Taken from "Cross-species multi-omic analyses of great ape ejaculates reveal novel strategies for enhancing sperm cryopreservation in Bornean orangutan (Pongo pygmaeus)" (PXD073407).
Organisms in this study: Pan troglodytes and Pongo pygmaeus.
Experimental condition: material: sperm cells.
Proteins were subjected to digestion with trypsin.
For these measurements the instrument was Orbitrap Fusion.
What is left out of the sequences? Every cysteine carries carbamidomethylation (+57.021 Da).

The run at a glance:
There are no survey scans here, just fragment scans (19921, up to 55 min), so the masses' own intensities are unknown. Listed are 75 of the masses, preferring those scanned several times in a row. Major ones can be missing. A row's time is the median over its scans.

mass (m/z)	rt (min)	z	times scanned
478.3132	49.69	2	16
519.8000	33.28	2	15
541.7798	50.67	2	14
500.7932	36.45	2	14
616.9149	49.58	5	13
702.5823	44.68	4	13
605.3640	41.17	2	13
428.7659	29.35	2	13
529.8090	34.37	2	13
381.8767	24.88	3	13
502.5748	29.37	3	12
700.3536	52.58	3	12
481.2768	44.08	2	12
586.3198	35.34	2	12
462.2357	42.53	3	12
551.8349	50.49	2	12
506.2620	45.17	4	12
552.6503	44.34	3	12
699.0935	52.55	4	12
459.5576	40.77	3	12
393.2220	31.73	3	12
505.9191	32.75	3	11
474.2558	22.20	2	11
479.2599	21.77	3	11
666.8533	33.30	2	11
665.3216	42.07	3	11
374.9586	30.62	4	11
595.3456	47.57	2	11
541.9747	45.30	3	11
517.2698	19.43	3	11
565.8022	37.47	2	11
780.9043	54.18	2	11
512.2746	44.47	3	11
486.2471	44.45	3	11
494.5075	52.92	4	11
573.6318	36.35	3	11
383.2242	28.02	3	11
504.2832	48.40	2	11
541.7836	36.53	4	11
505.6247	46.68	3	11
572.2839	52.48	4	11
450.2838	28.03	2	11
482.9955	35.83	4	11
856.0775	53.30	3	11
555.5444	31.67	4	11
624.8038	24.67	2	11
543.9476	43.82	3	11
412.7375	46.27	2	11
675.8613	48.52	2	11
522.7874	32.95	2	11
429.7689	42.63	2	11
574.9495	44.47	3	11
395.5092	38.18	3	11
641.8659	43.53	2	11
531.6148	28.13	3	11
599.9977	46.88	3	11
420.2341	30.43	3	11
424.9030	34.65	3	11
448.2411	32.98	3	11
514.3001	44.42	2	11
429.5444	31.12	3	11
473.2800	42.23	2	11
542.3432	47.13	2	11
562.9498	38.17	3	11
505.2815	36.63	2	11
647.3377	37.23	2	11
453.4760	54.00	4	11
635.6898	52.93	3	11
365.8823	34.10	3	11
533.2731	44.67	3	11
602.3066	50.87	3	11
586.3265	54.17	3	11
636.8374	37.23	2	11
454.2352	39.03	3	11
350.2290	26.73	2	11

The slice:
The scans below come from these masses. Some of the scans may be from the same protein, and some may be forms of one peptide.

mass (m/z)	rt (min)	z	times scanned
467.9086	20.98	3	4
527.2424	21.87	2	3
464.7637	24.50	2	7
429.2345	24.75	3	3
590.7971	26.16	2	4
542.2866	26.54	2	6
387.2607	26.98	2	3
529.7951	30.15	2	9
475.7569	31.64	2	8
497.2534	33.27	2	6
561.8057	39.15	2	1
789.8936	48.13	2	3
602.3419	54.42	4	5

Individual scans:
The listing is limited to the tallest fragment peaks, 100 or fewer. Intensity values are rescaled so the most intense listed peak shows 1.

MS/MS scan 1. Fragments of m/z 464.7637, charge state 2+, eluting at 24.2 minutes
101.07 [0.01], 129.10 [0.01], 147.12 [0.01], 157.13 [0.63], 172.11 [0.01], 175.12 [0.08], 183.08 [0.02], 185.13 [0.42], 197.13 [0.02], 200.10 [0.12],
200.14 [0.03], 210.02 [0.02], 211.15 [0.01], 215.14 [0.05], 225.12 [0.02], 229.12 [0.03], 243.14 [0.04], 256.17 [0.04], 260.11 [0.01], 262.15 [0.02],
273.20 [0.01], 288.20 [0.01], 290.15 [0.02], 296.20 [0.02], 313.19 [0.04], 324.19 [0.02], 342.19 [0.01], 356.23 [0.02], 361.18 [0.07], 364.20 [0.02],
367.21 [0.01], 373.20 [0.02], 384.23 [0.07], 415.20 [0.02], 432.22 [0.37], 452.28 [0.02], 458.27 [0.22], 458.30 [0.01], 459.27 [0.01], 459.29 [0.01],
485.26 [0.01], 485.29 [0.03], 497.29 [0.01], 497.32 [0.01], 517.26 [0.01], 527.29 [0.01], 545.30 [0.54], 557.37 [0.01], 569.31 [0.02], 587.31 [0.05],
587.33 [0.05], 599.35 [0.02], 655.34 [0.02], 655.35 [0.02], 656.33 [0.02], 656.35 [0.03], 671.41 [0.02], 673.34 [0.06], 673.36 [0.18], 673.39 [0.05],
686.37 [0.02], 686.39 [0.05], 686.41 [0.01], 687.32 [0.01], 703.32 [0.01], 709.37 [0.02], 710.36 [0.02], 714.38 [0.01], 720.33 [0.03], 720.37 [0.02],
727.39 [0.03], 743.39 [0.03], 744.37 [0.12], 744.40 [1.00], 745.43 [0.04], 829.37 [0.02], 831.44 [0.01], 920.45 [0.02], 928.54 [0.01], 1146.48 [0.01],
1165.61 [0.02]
Leading candidate: AIAQLAADR
Certainty: confident, 99%
Protein: Tektin (TEKT3, G2HGU0, Pan troglodytes)
Peak labels:
- 175.12: y1 +R
- 290.15: y2 +D
- 361.18: y3 +A
- 432.22: y4 +A
- 545.30: y5 +L
- 673.36: y6 +Q
- 744.40: y7 +A
- 185.13: b2 +AI
- 256.17: b3 +A
- 384.23: b4 +Q
- 415.20: y4-NH3
- 527.29: y5-H2O
- 655.35: y6-H2O
- 656.33: y6-NH3
- 727.39: y7-NH3
- 157.13: a2
- 313.19: IAQ internal
- 101.07: immonium Q

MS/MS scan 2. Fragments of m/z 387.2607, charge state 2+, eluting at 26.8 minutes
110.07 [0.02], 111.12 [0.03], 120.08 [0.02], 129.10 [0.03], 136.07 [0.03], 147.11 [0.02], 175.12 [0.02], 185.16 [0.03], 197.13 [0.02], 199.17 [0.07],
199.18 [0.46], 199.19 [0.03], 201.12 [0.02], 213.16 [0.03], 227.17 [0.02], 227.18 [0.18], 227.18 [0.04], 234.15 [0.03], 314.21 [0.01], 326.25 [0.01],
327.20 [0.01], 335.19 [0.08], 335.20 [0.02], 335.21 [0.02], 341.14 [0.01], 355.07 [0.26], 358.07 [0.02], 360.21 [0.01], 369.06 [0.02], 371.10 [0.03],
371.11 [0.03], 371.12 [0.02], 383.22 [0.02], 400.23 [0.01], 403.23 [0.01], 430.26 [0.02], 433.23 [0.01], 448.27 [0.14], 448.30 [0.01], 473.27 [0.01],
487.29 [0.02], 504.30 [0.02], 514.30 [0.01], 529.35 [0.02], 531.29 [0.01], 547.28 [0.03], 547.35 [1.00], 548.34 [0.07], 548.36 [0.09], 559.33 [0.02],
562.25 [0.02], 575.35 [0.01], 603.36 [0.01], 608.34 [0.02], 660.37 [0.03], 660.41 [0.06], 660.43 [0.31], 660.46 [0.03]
Leading candidate: ILVITSK
Certainty: fairly confident, 95%
Protein: DnaJ (Hsp40) homolog, subfamily A, member 4 (DNAJA4, K7D1L4, Pan troglodytes)
Peak labels:
- 147.11: y1 +K
- 234.15: y2 +S
- 335.19: y3 +T
- 448.27: y4 +I
- 547.35: y5 +V
- 660.43: y6 +L
- 227.18: b2 +IL
- 430.26: y4-H2O
- 199.18: a2
- 314.21: VIT internal

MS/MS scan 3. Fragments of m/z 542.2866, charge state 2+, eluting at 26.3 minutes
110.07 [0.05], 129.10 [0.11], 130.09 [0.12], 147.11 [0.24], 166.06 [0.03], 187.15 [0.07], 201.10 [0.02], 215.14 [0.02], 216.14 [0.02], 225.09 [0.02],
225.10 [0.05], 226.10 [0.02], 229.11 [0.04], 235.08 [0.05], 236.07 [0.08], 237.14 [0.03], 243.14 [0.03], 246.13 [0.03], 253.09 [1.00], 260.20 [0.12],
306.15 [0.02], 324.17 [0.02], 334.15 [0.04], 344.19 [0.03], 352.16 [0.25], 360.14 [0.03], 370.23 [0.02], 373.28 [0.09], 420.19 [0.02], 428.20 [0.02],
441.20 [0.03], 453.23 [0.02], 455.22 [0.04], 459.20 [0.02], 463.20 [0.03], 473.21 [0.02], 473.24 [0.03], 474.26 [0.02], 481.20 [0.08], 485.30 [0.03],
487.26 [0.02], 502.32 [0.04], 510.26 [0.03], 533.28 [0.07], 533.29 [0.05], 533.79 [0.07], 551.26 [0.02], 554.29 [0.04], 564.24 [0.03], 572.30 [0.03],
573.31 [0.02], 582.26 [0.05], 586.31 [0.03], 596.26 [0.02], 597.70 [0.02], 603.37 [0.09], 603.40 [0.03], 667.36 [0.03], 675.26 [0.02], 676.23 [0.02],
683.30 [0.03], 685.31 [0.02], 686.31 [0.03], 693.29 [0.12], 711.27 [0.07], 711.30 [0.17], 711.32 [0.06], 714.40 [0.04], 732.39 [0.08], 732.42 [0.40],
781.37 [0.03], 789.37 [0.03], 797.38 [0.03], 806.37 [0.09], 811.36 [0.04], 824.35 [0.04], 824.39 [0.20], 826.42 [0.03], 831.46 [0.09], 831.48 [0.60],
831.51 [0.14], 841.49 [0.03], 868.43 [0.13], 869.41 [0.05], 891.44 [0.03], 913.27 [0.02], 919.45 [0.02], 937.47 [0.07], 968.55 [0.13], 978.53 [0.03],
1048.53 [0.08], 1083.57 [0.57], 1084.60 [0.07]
Leading candidate: DHVETELLK
Certainty: confident, 99%
Protein: Tektin (TEKT4, A0A2I3RV37, Pan troglodytes)
Peak labels:
- 147.11: y1 +K
- 260.20: y2 +L
- 373.28: y3 +L
- 502.32: y4 +E
- 603.37: y5 +T
- 732.42: y6 +E
- 831.48: y7 +V
- 968.55: y8 +H
- 253.09: b2 +DH
- 352.16: b3 +V
- 481.20: b4 +E
- 582.26: b5 +T
- 711.30: b6 +E
- 824.39: b7 +L
- 937.47: b8 +L
- 129.10: y1-H2O
- 130.09: y1-NH3
- 485.30: y4-NH3
- 714.40: y6-H2O
- 235.08: b2-H2O
- 334.15: b3-H2O
- 463.20: b4-H2O
- 564.24: b5-H2O
- 693.29: b6-H2O
- 806.37: b7-H2O
- 919.45: b8-H2O
- 225.10: a2
- 324.17: a3
- 683.30: a6
- 533.28: prec-H2O^2
- 215.14: EL-CO internal
- 237.14: HV internal
- 243.14: EL internal
- 344.19: TEL internal
- 110.07: immonium H

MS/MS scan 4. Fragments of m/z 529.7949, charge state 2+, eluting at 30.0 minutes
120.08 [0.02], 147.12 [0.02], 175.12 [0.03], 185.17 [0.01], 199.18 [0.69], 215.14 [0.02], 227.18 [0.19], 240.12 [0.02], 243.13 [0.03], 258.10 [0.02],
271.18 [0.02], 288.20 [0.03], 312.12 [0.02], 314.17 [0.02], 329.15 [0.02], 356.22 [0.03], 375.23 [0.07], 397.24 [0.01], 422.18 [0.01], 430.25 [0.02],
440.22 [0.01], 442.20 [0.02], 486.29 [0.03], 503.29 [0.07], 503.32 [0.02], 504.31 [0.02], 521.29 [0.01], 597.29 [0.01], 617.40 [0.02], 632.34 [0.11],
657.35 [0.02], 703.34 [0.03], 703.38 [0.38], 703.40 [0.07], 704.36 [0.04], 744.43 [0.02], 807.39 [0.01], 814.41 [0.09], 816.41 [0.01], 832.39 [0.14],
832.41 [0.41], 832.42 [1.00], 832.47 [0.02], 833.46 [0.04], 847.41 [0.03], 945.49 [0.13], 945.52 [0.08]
Leading candidate: LLEAEQSLR
Certainty: confident, 99%
Protein: Tektin (TEKT4, A0A2I3RV37, Pan troglodytes)
Peak labels:
- 175.12: y1 +R
- 288.20: y2 +L
- 375.23: y3 +S
- 503.29: y4 +Q
- 632.34: y5 +E
- 703.38: y6 +A
- 832.42: y7 +E
- 945.49: y8 +L
- 227.18: b2 +LL
- 356.22: b3 +E
- 271.18: y2-NH3
- 814.41: y7-H2O
- 199.18: a2
- 215.14: LE-CO internal
- 243.13: LE internal

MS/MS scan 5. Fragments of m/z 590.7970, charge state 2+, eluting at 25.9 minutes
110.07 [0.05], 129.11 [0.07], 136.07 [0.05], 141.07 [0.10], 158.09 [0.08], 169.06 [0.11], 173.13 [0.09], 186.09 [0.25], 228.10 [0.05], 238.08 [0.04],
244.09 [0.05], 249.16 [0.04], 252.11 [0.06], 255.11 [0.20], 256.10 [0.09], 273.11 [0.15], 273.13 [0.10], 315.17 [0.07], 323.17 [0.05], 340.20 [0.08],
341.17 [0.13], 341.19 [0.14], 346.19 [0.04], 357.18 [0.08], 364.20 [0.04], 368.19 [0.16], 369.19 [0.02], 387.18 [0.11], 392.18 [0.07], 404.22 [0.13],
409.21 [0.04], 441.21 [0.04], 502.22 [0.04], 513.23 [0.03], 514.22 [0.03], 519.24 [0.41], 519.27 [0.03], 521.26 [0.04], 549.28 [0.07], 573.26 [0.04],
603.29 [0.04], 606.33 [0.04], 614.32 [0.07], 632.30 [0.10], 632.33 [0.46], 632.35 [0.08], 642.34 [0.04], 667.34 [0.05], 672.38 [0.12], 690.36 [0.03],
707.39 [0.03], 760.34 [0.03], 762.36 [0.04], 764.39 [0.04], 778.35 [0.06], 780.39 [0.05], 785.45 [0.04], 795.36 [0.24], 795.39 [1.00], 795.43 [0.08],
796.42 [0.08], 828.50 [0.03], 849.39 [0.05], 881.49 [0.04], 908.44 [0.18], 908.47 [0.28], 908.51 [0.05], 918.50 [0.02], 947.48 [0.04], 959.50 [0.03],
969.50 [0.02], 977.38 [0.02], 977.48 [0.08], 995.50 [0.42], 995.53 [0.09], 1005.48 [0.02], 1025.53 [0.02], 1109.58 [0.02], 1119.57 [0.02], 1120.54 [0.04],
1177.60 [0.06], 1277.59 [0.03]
Leading candidate: ANSLYIDQEK
Certainty: confident, 99%
Protein: Tektin (TEKT3, G2HGU0, Pan troglodytes)
Peak labels:
- 404.22: y3 +QEK
- 519.24: y4 +D
- 632.33: y5 +I
- 795.39: y6 +Y
- 908.47: y7 +L
- 995.50: y8 +S
- 186.09: b2 +AN
- 387.18: y3-NH3
- 614.32: y5-H2O
- 778.35: y6-NH3
- 977.48: y8-H2O
- 169.06: b2-NH3
- 255.11: b3-H2O
- 368.19: b4-H2O
- 158.09: a2
- 244.09: DQ internal
- 315.17: NSL internal
- 357.18: IDQ internal
- 392.18: YID internal
- 136.07: immonium Y

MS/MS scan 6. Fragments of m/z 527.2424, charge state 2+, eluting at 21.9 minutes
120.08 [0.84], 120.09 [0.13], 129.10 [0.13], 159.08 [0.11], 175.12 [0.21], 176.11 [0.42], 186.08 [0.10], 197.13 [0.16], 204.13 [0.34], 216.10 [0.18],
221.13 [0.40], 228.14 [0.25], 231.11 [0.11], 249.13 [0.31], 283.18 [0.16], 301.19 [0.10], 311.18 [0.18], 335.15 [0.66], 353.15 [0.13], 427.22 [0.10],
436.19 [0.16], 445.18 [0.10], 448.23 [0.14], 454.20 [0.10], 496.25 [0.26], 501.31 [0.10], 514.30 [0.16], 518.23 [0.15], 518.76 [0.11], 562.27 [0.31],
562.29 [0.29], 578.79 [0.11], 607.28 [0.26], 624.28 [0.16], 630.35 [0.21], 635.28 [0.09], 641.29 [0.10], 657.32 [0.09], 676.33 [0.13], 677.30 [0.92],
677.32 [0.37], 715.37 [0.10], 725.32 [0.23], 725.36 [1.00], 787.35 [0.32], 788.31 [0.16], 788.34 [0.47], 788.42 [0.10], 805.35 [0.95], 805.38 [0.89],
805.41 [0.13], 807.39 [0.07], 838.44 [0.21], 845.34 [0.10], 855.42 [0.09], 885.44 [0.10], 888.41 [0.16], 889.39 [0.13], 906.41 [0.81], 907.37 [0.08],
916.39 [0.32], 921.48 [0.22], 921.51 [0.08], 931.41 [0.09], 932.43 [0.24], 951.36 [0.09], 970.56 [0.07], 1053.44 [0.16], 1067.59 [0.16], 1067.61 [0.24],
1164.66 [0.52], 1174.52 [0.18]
Leading candidate: FTQDNLCR
Certainty: confident, 99%
Protein: Tektin (TEKT4, A0A2I3RV37, Pan troglodytes)
Peak labels:
- 175.12: y1 +R
- 335.15: y2 +C
- 448.23: y3 +L
- 562.27: y4 +N
- 677.30: y5 +D
- 805.35: y6 +Q
- 906.41: y7 +T
- 249.13: b2 +FT
- 787.35: y6-H2O
- 888.41: y7-H2O
- 889.39: y7-NH3
- 445.18: y7-NH3^2
- 231.11: b2-H2O
- 221.13: a2
- 518.23: prec-H2O^2
- 120.08: immonium F

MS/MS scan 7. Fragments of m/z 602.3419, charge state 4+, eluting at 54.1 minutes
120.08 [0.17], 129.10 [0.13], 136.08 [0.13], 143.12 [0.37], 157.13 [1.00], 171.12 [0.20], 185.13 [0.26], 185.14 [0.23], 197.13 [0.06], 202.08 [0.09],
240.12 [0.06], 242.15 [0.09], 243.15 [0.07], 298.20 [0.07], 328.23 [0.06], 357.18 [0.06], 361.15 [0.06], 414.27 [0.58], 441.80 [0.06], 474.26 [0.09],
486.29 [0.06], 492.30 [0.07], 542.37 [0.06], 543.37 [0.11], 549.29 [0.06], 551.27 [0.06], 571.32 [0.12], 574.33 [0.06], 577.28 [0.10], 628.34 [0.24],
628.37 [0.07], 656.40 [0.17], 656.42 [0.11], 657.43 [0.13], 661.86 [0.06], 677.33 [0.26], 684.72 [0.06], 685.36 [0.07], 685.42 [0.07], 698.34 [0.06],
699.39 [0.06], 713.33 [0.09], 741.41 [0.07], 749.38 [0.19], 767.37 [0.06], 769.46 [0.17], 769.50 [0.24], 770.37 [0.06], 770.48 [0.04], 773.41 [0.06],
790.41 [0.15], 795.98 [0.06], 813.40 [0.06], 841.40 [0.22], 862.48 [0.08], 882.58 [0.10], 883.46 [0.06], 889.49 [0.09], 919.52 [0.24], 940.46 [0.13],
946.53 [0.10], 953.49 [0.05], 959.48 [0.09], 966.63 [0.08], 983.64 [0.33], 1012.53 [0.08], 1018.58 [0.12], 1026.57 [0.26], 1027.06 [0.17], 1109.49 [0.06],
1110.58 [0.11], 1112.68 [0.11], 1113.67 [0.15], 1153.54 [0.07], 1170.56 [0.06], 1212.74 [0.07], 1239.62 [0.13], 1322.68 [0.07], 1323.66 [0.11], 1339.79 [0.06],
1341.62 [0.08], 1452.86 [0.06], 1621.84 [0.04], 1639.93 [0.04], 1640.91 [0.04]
Leading candidate: AIGISNFNHLQVETILNKPGLK
Certainty: confident, 99%
Protein: aldose reductase (AKR1B1, H2QVE6, Pan troglodytes)
Peak labels:
- 414.27: y4
- 542.37: y5 +K
- 656.40: y6 +N
- 769.50: y7 +L
- 882.58: y8 +I
- 983.64: y9 +T
- 1112.68: y10 +E
- 1339.79: y12 +QV
- 1452.86: y13 +L
- 1026.57: y18^2
- 684.72: y18^3
- 741.41: y20^3 +GI
- 185.13: b2 +AI
- 242.15: b3 +G
- 685.36: b7-H2O
- 157.13: a2
- 120.08: immonium F
Likely also present: VAHALAEGLGVIACIGEK, 3+, precursor 603.33. Ions: b5 492.30, b9 862.48, y8 889.49, b11 1018.58

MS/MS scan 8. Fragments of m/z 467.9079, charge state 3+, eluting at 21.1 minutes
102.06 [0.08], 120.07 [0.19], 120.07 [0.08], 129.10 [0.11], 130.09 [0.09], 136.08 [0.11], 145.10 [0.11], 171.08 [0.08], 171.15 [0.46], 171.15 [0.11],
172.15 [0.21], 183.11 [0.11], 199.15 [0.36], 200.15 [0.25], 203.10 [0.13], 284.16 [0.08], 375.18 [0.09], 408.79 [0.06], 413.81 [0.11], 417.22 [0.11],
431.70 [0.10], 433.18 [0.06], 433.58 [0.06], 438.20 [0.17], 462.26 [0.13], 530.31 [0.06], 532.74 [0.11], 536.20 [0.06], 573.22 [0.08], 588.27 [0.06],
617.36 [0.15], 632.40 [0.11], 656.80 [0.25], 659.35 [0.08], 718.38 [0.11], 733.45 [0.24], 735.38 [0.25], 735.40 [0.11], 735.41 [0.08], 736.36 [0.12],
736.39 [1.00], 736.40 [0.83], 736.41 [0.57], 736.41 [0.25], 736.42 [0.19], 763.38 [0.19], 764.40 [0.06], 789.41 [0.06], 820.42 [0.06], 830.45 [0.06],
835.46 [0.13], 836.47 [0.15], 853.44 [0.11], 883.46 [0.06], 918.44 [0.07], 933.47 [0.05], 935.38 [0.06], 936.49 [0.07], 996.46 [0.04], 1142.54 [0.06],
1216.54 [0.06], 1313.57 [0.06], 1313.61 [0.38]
Leading candidate: no reliable match

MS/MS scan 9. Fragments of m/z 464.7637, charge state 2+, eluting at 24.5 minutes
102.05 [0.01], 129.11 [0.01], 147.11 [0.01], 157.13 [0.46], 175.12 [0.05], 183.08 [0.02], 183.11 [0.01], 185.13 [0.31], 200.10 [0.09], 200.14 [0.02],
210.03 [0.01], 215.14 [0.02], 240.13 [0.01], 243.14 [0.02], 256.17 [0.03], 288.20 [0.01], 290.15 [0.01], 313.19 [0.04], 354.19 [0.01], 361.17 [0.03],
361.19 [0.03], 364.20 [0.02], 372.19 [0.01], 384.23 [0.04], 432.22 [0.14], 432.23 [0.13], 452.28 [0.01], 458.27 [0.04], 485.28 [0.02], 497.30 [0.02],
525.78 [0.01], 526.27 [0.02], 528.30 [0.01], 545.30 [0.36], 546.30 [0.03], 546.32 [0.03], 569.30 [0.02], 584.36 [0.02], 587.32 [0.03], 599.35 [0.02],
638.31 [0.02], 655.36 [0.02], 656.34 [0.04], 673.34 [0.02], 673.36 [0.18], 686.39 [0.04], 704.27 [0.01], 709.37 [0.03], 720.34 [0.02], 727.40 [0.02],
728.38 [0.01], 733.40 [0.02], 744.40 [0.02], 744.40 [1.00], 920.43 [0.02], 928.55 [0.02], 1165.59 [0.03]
Same precursor as scan 1 and at about the same time. Shared peaks include scan 1's b4, y1, y2, y3, y4, y5, y6 and y7.
Leading candidate: AIAQLAADR
Certainty: confident, 99%
Protein: Tektin (TEKT3, G2HGU0, Pan troglodytes)
Peak labels:
- 175.12: y1 +R
- 290.15: y2 +D
- 361.19: y3 +A
- 432.22: y4 +A
- 545.30: y5 +L
- 673.36: y6 +Q
- 744.40: y7 +A
- 185.13: b2 +AI
- 256.17: b3 +A
- 384.23: b4 +Q
- 497.30: b5 +L
- 655.36: y6-H2O
- 656.34: y6-NH3
- 364.20: y7-NH3^2
- 157.13: a2
- 200.10: AQ internal
- 313.19: IAQ internal

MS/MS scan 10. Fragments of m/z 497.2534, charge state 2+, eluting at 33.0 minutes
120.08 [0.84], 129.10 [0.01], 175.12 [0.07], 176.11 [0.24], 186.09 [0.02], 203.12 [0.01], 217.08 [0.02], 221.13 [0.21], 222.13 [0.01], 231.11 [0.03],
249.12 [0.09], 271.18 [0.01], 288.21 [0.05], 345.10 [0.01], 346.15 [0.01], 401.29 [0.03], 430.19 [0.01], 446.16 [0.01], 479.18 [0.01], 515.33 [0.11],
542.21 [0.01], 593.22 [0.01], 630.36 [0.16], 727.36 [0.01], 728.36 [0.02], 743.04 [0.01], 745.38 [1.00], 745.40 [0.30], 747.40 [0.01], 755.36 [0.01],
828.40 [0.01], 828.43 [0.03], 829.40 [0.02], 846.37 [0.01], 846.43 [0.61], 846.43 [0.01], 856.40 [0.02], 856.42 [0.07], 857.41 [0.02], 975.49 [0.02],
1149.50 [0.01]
Leading candidate: FTDDNILR
Certainty: confident, 99%
Protein: Tektin (TEKT3, G2HGU0, Pan troglodytes)
Peak labels:
- 175.12: y1 +R
- 288.21: y2 +L
- 401.29: y3 +I
- 515.33: y4 +N
- 630.36: y5 +D
- 745.38: y6 +D
- 846.43: y7 +T
- 249.12: b2 +FT
- 479.18: b4 +DD
- 593.22: b5 +N
- 271.18: y2-NH3
- 727.36: y6-H2O
- 728.36: y6-NH3
- 828.43: y7-H2O
- 829.40: y7-NH3
- 231.11: b2-H2O
- 346.15: b3-H2O
- 221.13: a2
- 217.08: TD internal
- 120.08: immonium F

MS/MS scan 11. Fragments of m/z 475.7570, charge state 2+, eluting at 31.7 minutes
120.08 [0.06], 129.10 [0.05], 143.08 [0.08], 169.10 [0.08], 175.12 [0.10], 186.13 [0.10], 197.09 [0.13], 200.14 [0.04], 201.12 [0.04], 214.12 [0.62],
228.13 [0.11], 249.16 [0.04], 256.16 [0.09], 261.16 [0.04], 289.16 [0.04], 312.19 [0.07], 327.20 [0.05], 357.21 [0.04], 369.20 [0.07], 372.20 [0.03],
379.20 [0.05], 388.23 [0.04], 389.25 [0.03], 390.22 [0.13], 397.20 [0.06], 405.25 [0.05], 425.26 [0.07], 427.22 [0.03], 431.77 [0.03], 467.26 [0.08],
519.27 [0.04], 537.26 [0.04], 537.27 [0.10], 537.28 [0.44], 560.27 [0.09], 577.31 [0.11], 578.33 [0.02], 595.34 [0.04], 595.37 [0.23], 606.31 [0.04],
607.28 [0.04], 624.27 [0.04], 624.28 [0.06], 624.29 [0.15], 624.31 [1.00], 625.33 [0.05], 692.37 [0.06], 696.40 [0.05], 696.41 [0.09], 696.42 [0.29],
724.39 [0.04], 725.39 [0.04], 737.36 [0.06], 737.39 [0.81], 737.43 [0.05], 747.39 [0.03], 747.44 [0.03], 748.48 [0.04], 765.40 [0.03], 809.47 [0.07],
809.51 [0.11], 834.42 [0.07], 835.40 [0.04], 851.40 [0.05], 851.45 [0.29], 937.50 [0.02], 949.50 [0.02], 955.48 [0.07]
Leading candidate: VNLSFTNR
Certainty: confident, 99%
Protein: Tektin (TEKT3, G2HGU0, Pan troglodytes)
Peak labels:
- 175.12: y1 +R
- 289.16: y2 +N
- 390.22: y3 +T
- 537.28: y4 +F
- 624.31: y5 +S
- 737.39: y6 +L
- 369.20: y6^2
- 851.45: y7 +N
- 214.12: b2 +VN
- 327.20: b3 +L
- 372.20: y3-H2O
- 519.27: y4-H2O
- 606.31: y5-H2O
- 607.28: y5-NH3
- 834.42: y7-NH3
- 197.09: b2-NH3
- 397.20: b4-NH3
- 186.13: a2
- 201.12: LS internal
- 120.08: immonium F

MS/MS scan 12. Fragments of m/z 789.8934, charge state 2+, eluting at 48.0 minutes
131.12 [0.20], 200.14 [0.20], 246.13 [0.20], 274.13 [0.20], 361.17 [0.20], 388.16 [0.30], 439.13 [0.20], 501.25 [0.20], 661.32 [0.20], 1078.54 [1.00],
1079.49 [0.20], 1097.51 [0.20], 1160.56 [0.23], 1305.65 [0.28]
Leading candidate: LCNIPLEDVTNYK
Certainty: fairly confident, 90%
Protein: SAXO1 isoform 1 (SAXO1, A0A6D2W282, Pan troglodytes)
Peak labels:
- 1078.54: y9
- 1305.65: y11 +NI
- 388.16: b3 +LCN
- 501.25: b4 +I

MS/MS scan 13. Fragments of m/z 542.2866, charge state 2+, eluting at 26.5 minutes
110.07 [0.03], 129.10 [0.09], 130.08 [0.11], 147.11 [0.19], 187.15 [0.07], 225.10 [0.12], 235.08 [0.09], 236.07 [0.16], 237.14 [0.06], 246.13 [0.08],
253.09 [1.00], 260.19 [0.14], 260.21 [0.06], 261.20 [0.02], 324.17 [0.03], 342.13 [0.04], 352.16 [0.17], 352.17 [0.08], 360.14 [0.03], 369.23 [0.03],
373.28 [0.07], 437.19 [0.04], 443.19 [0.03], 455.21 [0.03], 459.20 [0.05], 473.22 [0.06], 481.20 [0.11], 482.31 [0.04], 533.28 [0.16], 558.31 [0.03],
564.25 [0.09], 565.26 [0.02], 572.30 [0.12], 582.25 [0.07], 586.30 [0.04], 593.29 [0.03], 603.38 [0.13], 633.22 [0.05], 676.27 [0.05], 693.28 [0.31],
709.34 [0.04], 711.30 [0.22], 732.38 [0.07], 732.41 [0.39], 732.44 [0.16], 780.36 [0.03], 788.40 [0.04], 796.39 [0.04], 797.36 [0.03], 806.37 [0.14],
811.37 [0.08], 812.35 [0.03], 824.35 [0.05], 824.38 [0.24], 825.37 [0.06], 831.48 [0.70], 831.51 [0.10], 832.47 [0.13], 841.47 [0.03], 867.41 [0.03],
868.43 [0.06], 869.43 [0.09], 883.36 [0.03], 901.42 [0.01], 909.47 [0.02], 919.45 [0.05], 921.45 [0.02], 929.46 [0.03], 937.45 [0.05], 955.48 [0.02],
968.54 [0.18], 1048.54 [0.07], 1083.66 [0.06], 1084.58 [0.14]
The same precursor as scan 3 and at about the same time. Shared peaks include scan 3's b8, y1, y2, y3, y5, y6, y7 and y8.
Leading candidate: DHVETELLK
Certainty: confident, 99%
Protein: Tektin (TEKT4, A0A2I3RV37, Pan troglodytes)
Peak labels:
- 147.11: y1 +K
- 260.19: y2 +L
- 373.28: y3 +L
- 603.38: y5 +TE
- 732.41: y6 +E
- 831.48: y7 +V
- 968.54: y8 +H
- 253.09: b2 +DH
- 352.16: b3 +V
- 481.20: b4 +E
- 582.25: b5 +T
- 711.30: b6 +E
- 824.38: b7 +L
- 937.45: b8 +L
- 129.10: y1-H2O
- 235.08: b2-H2O
- 564.25: b5-H2O
- 693.28: b6-H2O
- 806.37: b7-H2O
- 919.45: b8-H2O
- 225.10: a2
- 324.17: a3
- 909.47: a8
- 533.28: prec-H2O^2
- 360.14: ETE internal
- 459.20: VETE internal
- 110.07: immonium H

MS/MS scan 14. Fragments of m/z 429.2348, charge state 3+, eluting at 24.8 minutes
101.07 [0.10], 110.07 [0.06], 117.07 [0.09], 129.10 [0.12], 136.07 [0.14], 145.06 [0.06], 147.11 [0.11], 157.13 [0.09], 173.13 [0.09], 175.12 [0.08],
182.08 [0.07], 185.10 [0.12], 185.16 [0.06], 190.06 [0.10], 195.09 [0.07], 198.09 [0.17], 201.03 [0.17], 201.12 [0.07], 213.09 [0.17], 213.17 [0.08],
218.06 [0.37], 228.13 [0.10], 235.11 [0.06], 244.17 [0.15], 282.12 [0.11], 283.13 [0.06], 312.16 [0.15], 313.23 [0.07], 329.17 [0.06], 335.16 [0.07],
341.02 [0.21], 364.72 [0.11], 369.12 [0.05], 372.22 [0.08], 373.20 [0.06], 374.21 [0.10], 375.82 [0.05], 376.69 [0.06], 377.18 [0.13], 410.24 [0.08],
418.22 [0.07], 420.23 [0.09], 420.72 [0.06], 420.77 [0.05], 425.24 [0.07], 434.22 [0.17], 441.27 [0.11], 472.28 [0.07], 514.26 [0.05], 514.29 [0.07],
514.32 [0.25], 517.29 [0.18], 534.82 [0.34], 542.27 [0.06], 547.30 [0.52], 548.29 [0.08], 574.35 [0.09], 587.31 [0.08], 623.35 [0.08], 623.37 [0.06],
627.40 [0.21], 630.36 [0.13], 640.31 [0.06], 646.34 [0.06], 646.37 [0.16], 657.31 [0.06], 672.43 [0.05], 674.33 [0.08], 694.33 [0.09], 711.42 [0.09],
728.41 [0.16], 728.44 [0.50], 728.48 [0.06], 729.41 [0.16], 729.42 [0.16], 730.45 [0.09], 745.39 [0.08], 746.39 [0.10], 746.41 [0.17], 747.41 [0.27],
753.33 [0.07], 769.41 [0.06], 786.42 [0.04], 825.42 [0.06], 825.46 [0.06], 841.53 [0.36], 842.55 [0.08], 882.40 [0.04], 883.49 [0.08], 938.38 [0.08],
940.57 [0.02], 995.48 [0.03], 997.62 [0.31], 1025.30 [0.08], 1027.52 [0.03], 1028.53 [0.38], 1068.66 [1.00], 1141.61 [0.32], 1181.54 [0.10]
Leading candidate: GCAGVITLNRPK
Certainty: fairly confident, 90%
Protein: 3-hydroxyisobutyryl-CoA hydrolase (HIBCH, H2QJ54, Pan troglodytes)
Peak labels:
- 147.11: y1 +K
- 244.17: y2 +P
- 514.32: y4 +NR
- 627.40: y5 +L
- 728.44: y6 +T
- 364.72: y6^2
- 841.53: y7 +I
- 997.62: y9 +GV
- 1068.66: y10 +A
- 534.82: y10^2
- 218.06: b2 +GC
- 129.10: y1-H2O
- 711.42: y6-NH3
- 190.06: a2
- 228.13: AGV internal

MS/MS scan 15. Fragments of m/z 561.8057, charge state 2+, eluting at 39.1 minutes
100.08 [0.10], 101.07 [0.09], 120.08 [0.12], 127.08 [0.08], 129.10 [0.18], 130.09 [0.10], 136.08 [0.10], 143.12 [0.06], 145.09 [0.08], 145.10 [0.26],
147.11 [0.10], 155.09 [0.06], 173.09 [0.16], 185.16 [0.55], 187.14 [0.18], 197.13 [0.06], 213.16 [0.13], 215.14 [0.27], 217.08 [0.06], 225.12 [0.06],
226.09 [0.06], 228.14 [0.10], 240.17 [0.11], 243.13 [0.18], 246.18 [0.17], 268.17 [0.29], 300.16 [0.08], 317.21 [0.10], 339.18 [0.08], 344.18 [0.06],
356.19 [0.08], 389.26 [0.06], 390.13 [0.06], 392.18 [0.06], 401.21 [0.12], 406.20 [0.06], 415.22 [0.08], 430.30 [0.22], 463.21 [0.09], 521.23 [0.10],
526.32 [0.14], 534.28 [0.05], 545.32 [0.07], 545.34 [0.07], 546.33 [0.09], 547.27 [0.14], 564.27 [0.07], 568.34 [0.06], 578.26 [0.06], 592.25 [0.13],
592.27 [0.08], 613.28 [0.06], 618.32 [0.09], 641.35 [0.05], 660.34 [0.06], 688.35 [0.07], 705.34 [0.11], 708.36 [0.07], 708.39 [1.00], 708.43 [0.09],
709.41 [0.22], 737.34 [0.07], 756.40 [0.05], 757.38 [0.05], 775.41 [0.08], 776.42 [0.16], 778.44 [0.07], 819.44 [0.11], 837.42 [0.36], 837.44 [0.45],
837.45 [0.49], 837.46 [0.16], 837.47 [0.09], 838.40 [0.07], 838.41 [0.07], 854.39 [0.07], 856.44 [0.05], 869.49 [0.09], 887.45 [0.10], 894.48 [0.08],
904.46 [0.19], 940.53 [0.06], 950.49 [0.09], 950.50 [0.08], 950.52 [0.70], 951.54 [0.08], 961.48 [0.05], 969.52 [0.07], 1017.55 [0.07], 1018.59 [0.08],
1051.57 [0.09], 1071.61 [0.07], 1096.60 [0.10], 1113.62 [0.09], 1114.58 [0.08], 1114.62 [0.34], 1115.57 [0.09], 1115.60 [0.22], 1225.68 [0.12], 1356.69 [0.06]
Leading candidate: ATLEYDLAVK
Certainty: confident, 99%
Protein: Tektin (TEKT3, G2HGU0, Pan troglodytes)
Peak labels:
- 147.11: y1 +K
- 246.18: y2 +V
- 317.21: y3 +A
- 430.30: y4 +L
- 545.32: y5 +D
- 708.39: y6 +Y
- 837.44: y7 +E
- 950.52: y8 +L
- 1051.57: y9 +T
- 173.09: b2 +AT
- 415.22: b4 +LE
- 129.10: y1-H2O
- 130.09: y1-NH3
- 819.44: y7-H2O
- 268.17: b3-H2O
- 145.10: a2
- 344.18: TLE internal
- 392.18: YDL internal
- 136.08: immonium Y

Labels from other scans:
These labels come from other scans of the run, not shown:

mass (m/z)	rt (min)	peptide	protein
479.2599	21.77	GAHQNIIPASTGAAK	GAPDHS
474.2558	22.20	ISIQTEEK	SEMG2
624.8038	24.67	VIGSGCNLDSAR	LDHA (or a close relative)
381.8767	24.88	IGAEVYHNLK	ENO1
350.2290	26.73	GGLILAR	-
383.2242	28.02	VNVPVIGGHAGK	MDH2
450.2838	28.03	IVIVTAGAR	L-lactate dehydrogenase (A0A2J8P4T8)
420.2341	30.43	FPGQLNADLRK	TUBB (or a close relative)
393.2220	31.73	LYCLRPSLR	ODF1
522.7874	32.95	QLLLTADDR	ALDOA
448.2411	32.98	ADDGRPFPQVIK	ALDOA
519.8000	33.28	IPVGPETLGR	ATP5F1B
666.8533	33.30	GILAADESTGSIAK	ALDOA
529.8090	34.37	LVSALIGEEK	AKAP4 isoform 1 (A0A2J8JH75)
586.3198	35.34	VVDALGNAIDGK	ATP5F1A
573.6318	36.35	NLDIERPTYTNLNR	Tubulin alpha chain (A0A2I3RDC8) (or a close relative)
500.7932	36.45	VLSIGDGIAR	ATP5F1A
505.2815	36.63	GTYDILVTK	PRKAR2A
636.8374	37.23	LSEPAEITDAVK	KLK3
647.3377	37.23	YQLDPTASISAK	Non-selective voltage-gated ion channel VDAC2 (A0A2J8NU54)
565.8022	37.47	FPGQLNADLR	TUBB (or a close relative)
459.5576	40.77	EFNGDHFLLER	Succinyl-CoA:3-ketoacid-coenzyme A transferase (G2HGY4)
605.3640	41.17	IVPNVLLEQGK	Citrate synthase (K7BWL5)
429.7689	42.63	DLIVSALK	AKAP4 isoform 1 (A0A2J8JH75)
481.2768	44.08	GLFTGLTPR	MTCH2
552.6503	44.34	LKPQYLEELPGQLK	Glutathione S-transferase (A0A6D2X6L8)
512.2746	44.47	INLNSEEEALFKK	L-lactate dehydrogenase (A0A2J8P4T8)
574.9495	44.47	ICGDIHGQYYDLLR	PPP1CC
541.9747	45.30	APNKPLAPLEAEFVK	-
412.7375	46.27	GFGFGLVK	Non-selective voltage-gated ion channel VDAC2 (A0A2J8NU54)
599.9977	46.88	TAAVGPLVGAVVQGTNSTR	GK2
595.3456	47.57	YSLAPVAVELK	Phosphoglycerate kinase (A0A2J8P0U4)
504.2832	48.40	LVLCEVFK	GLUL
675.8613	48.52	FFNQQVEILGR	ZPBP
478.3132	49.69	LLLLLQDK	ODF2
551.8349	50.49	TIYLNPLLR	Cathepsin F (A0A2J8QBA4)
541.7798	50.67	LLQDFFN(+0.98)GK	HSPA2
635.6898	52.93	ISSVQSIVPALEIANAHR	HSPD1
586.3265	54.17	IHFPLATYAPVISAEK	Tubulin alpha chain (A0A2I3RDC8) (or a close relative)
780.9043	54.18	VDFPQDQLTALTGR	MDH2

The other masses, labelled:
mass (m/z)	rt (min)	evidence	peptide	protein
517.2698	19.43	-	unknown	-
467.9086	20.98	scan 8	unknown	-
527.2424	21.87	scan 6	FTQDNLCR	TEKT4
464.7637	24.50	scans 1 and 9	AIAQLAADR	TEKT3
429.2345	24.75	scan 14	GCAGVITLNRPK	HIBCH
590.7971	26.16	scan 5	ANSLYIDQEK	TEKT3
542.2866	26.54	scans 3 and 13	DHVETELLK	TEKT4
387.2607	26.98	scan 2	ILVITSK	DNAJA4
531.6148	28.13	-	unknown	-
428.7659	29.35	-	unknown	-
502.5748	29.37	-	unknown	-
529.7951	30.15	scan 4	LLEAEQSLR	TEKT4
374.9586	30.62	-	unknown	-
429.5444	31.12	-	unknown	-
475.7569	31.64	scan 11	VNLSFTNR	TEKT3
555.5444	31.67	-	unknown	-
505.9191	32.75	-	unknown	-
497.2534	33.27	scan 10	FTDDNILR	TEKT3
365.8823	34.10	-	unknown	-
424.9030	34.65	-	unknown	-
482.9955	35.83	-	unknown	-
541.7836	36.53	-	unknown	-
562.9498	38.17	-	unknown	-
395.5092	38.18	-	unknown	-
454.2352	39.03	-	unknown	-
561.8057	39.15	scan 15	ATLEYDLAVK	TEKT3
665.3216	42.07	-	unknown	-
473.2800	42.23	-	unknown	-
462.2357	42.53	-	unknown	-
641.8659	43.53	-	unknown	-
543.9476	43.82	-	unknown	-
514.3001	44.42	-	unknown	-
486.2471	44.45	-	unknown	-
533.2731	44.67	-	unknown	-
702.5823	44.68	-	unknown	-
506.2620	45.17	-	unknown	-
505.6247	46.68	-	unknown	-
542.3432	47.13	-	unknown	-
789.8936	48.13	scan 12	LCNIPLEDVTNYK	SAXO1
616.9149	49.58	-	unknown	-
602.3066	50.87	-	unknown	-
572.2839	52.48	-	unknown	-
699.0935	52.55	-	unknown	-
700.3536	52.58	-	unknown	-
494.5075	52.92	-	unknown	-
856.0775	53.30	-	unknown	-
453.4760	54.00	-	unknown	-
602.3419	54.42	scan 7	AIGISNFNHLQVETILNKPGLK	AKR1B1

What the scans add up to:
- Scans 1, 5, 9, 10, 11 and 15: 5 peptides of Tektin (TEKT3, G2HGU0, Pan troglodytes). These scans cover residues 240-248, 303-310, 343-350 and 453-472 of its 490 residues.
- Scans 3, 4, 6 and 13: 3 peptides of Tektin (TEKT4, A0A2I3RV37, Pan troglodytes). These scans cover residues 158-166, 248-255 and 383-391 of its 435 residues.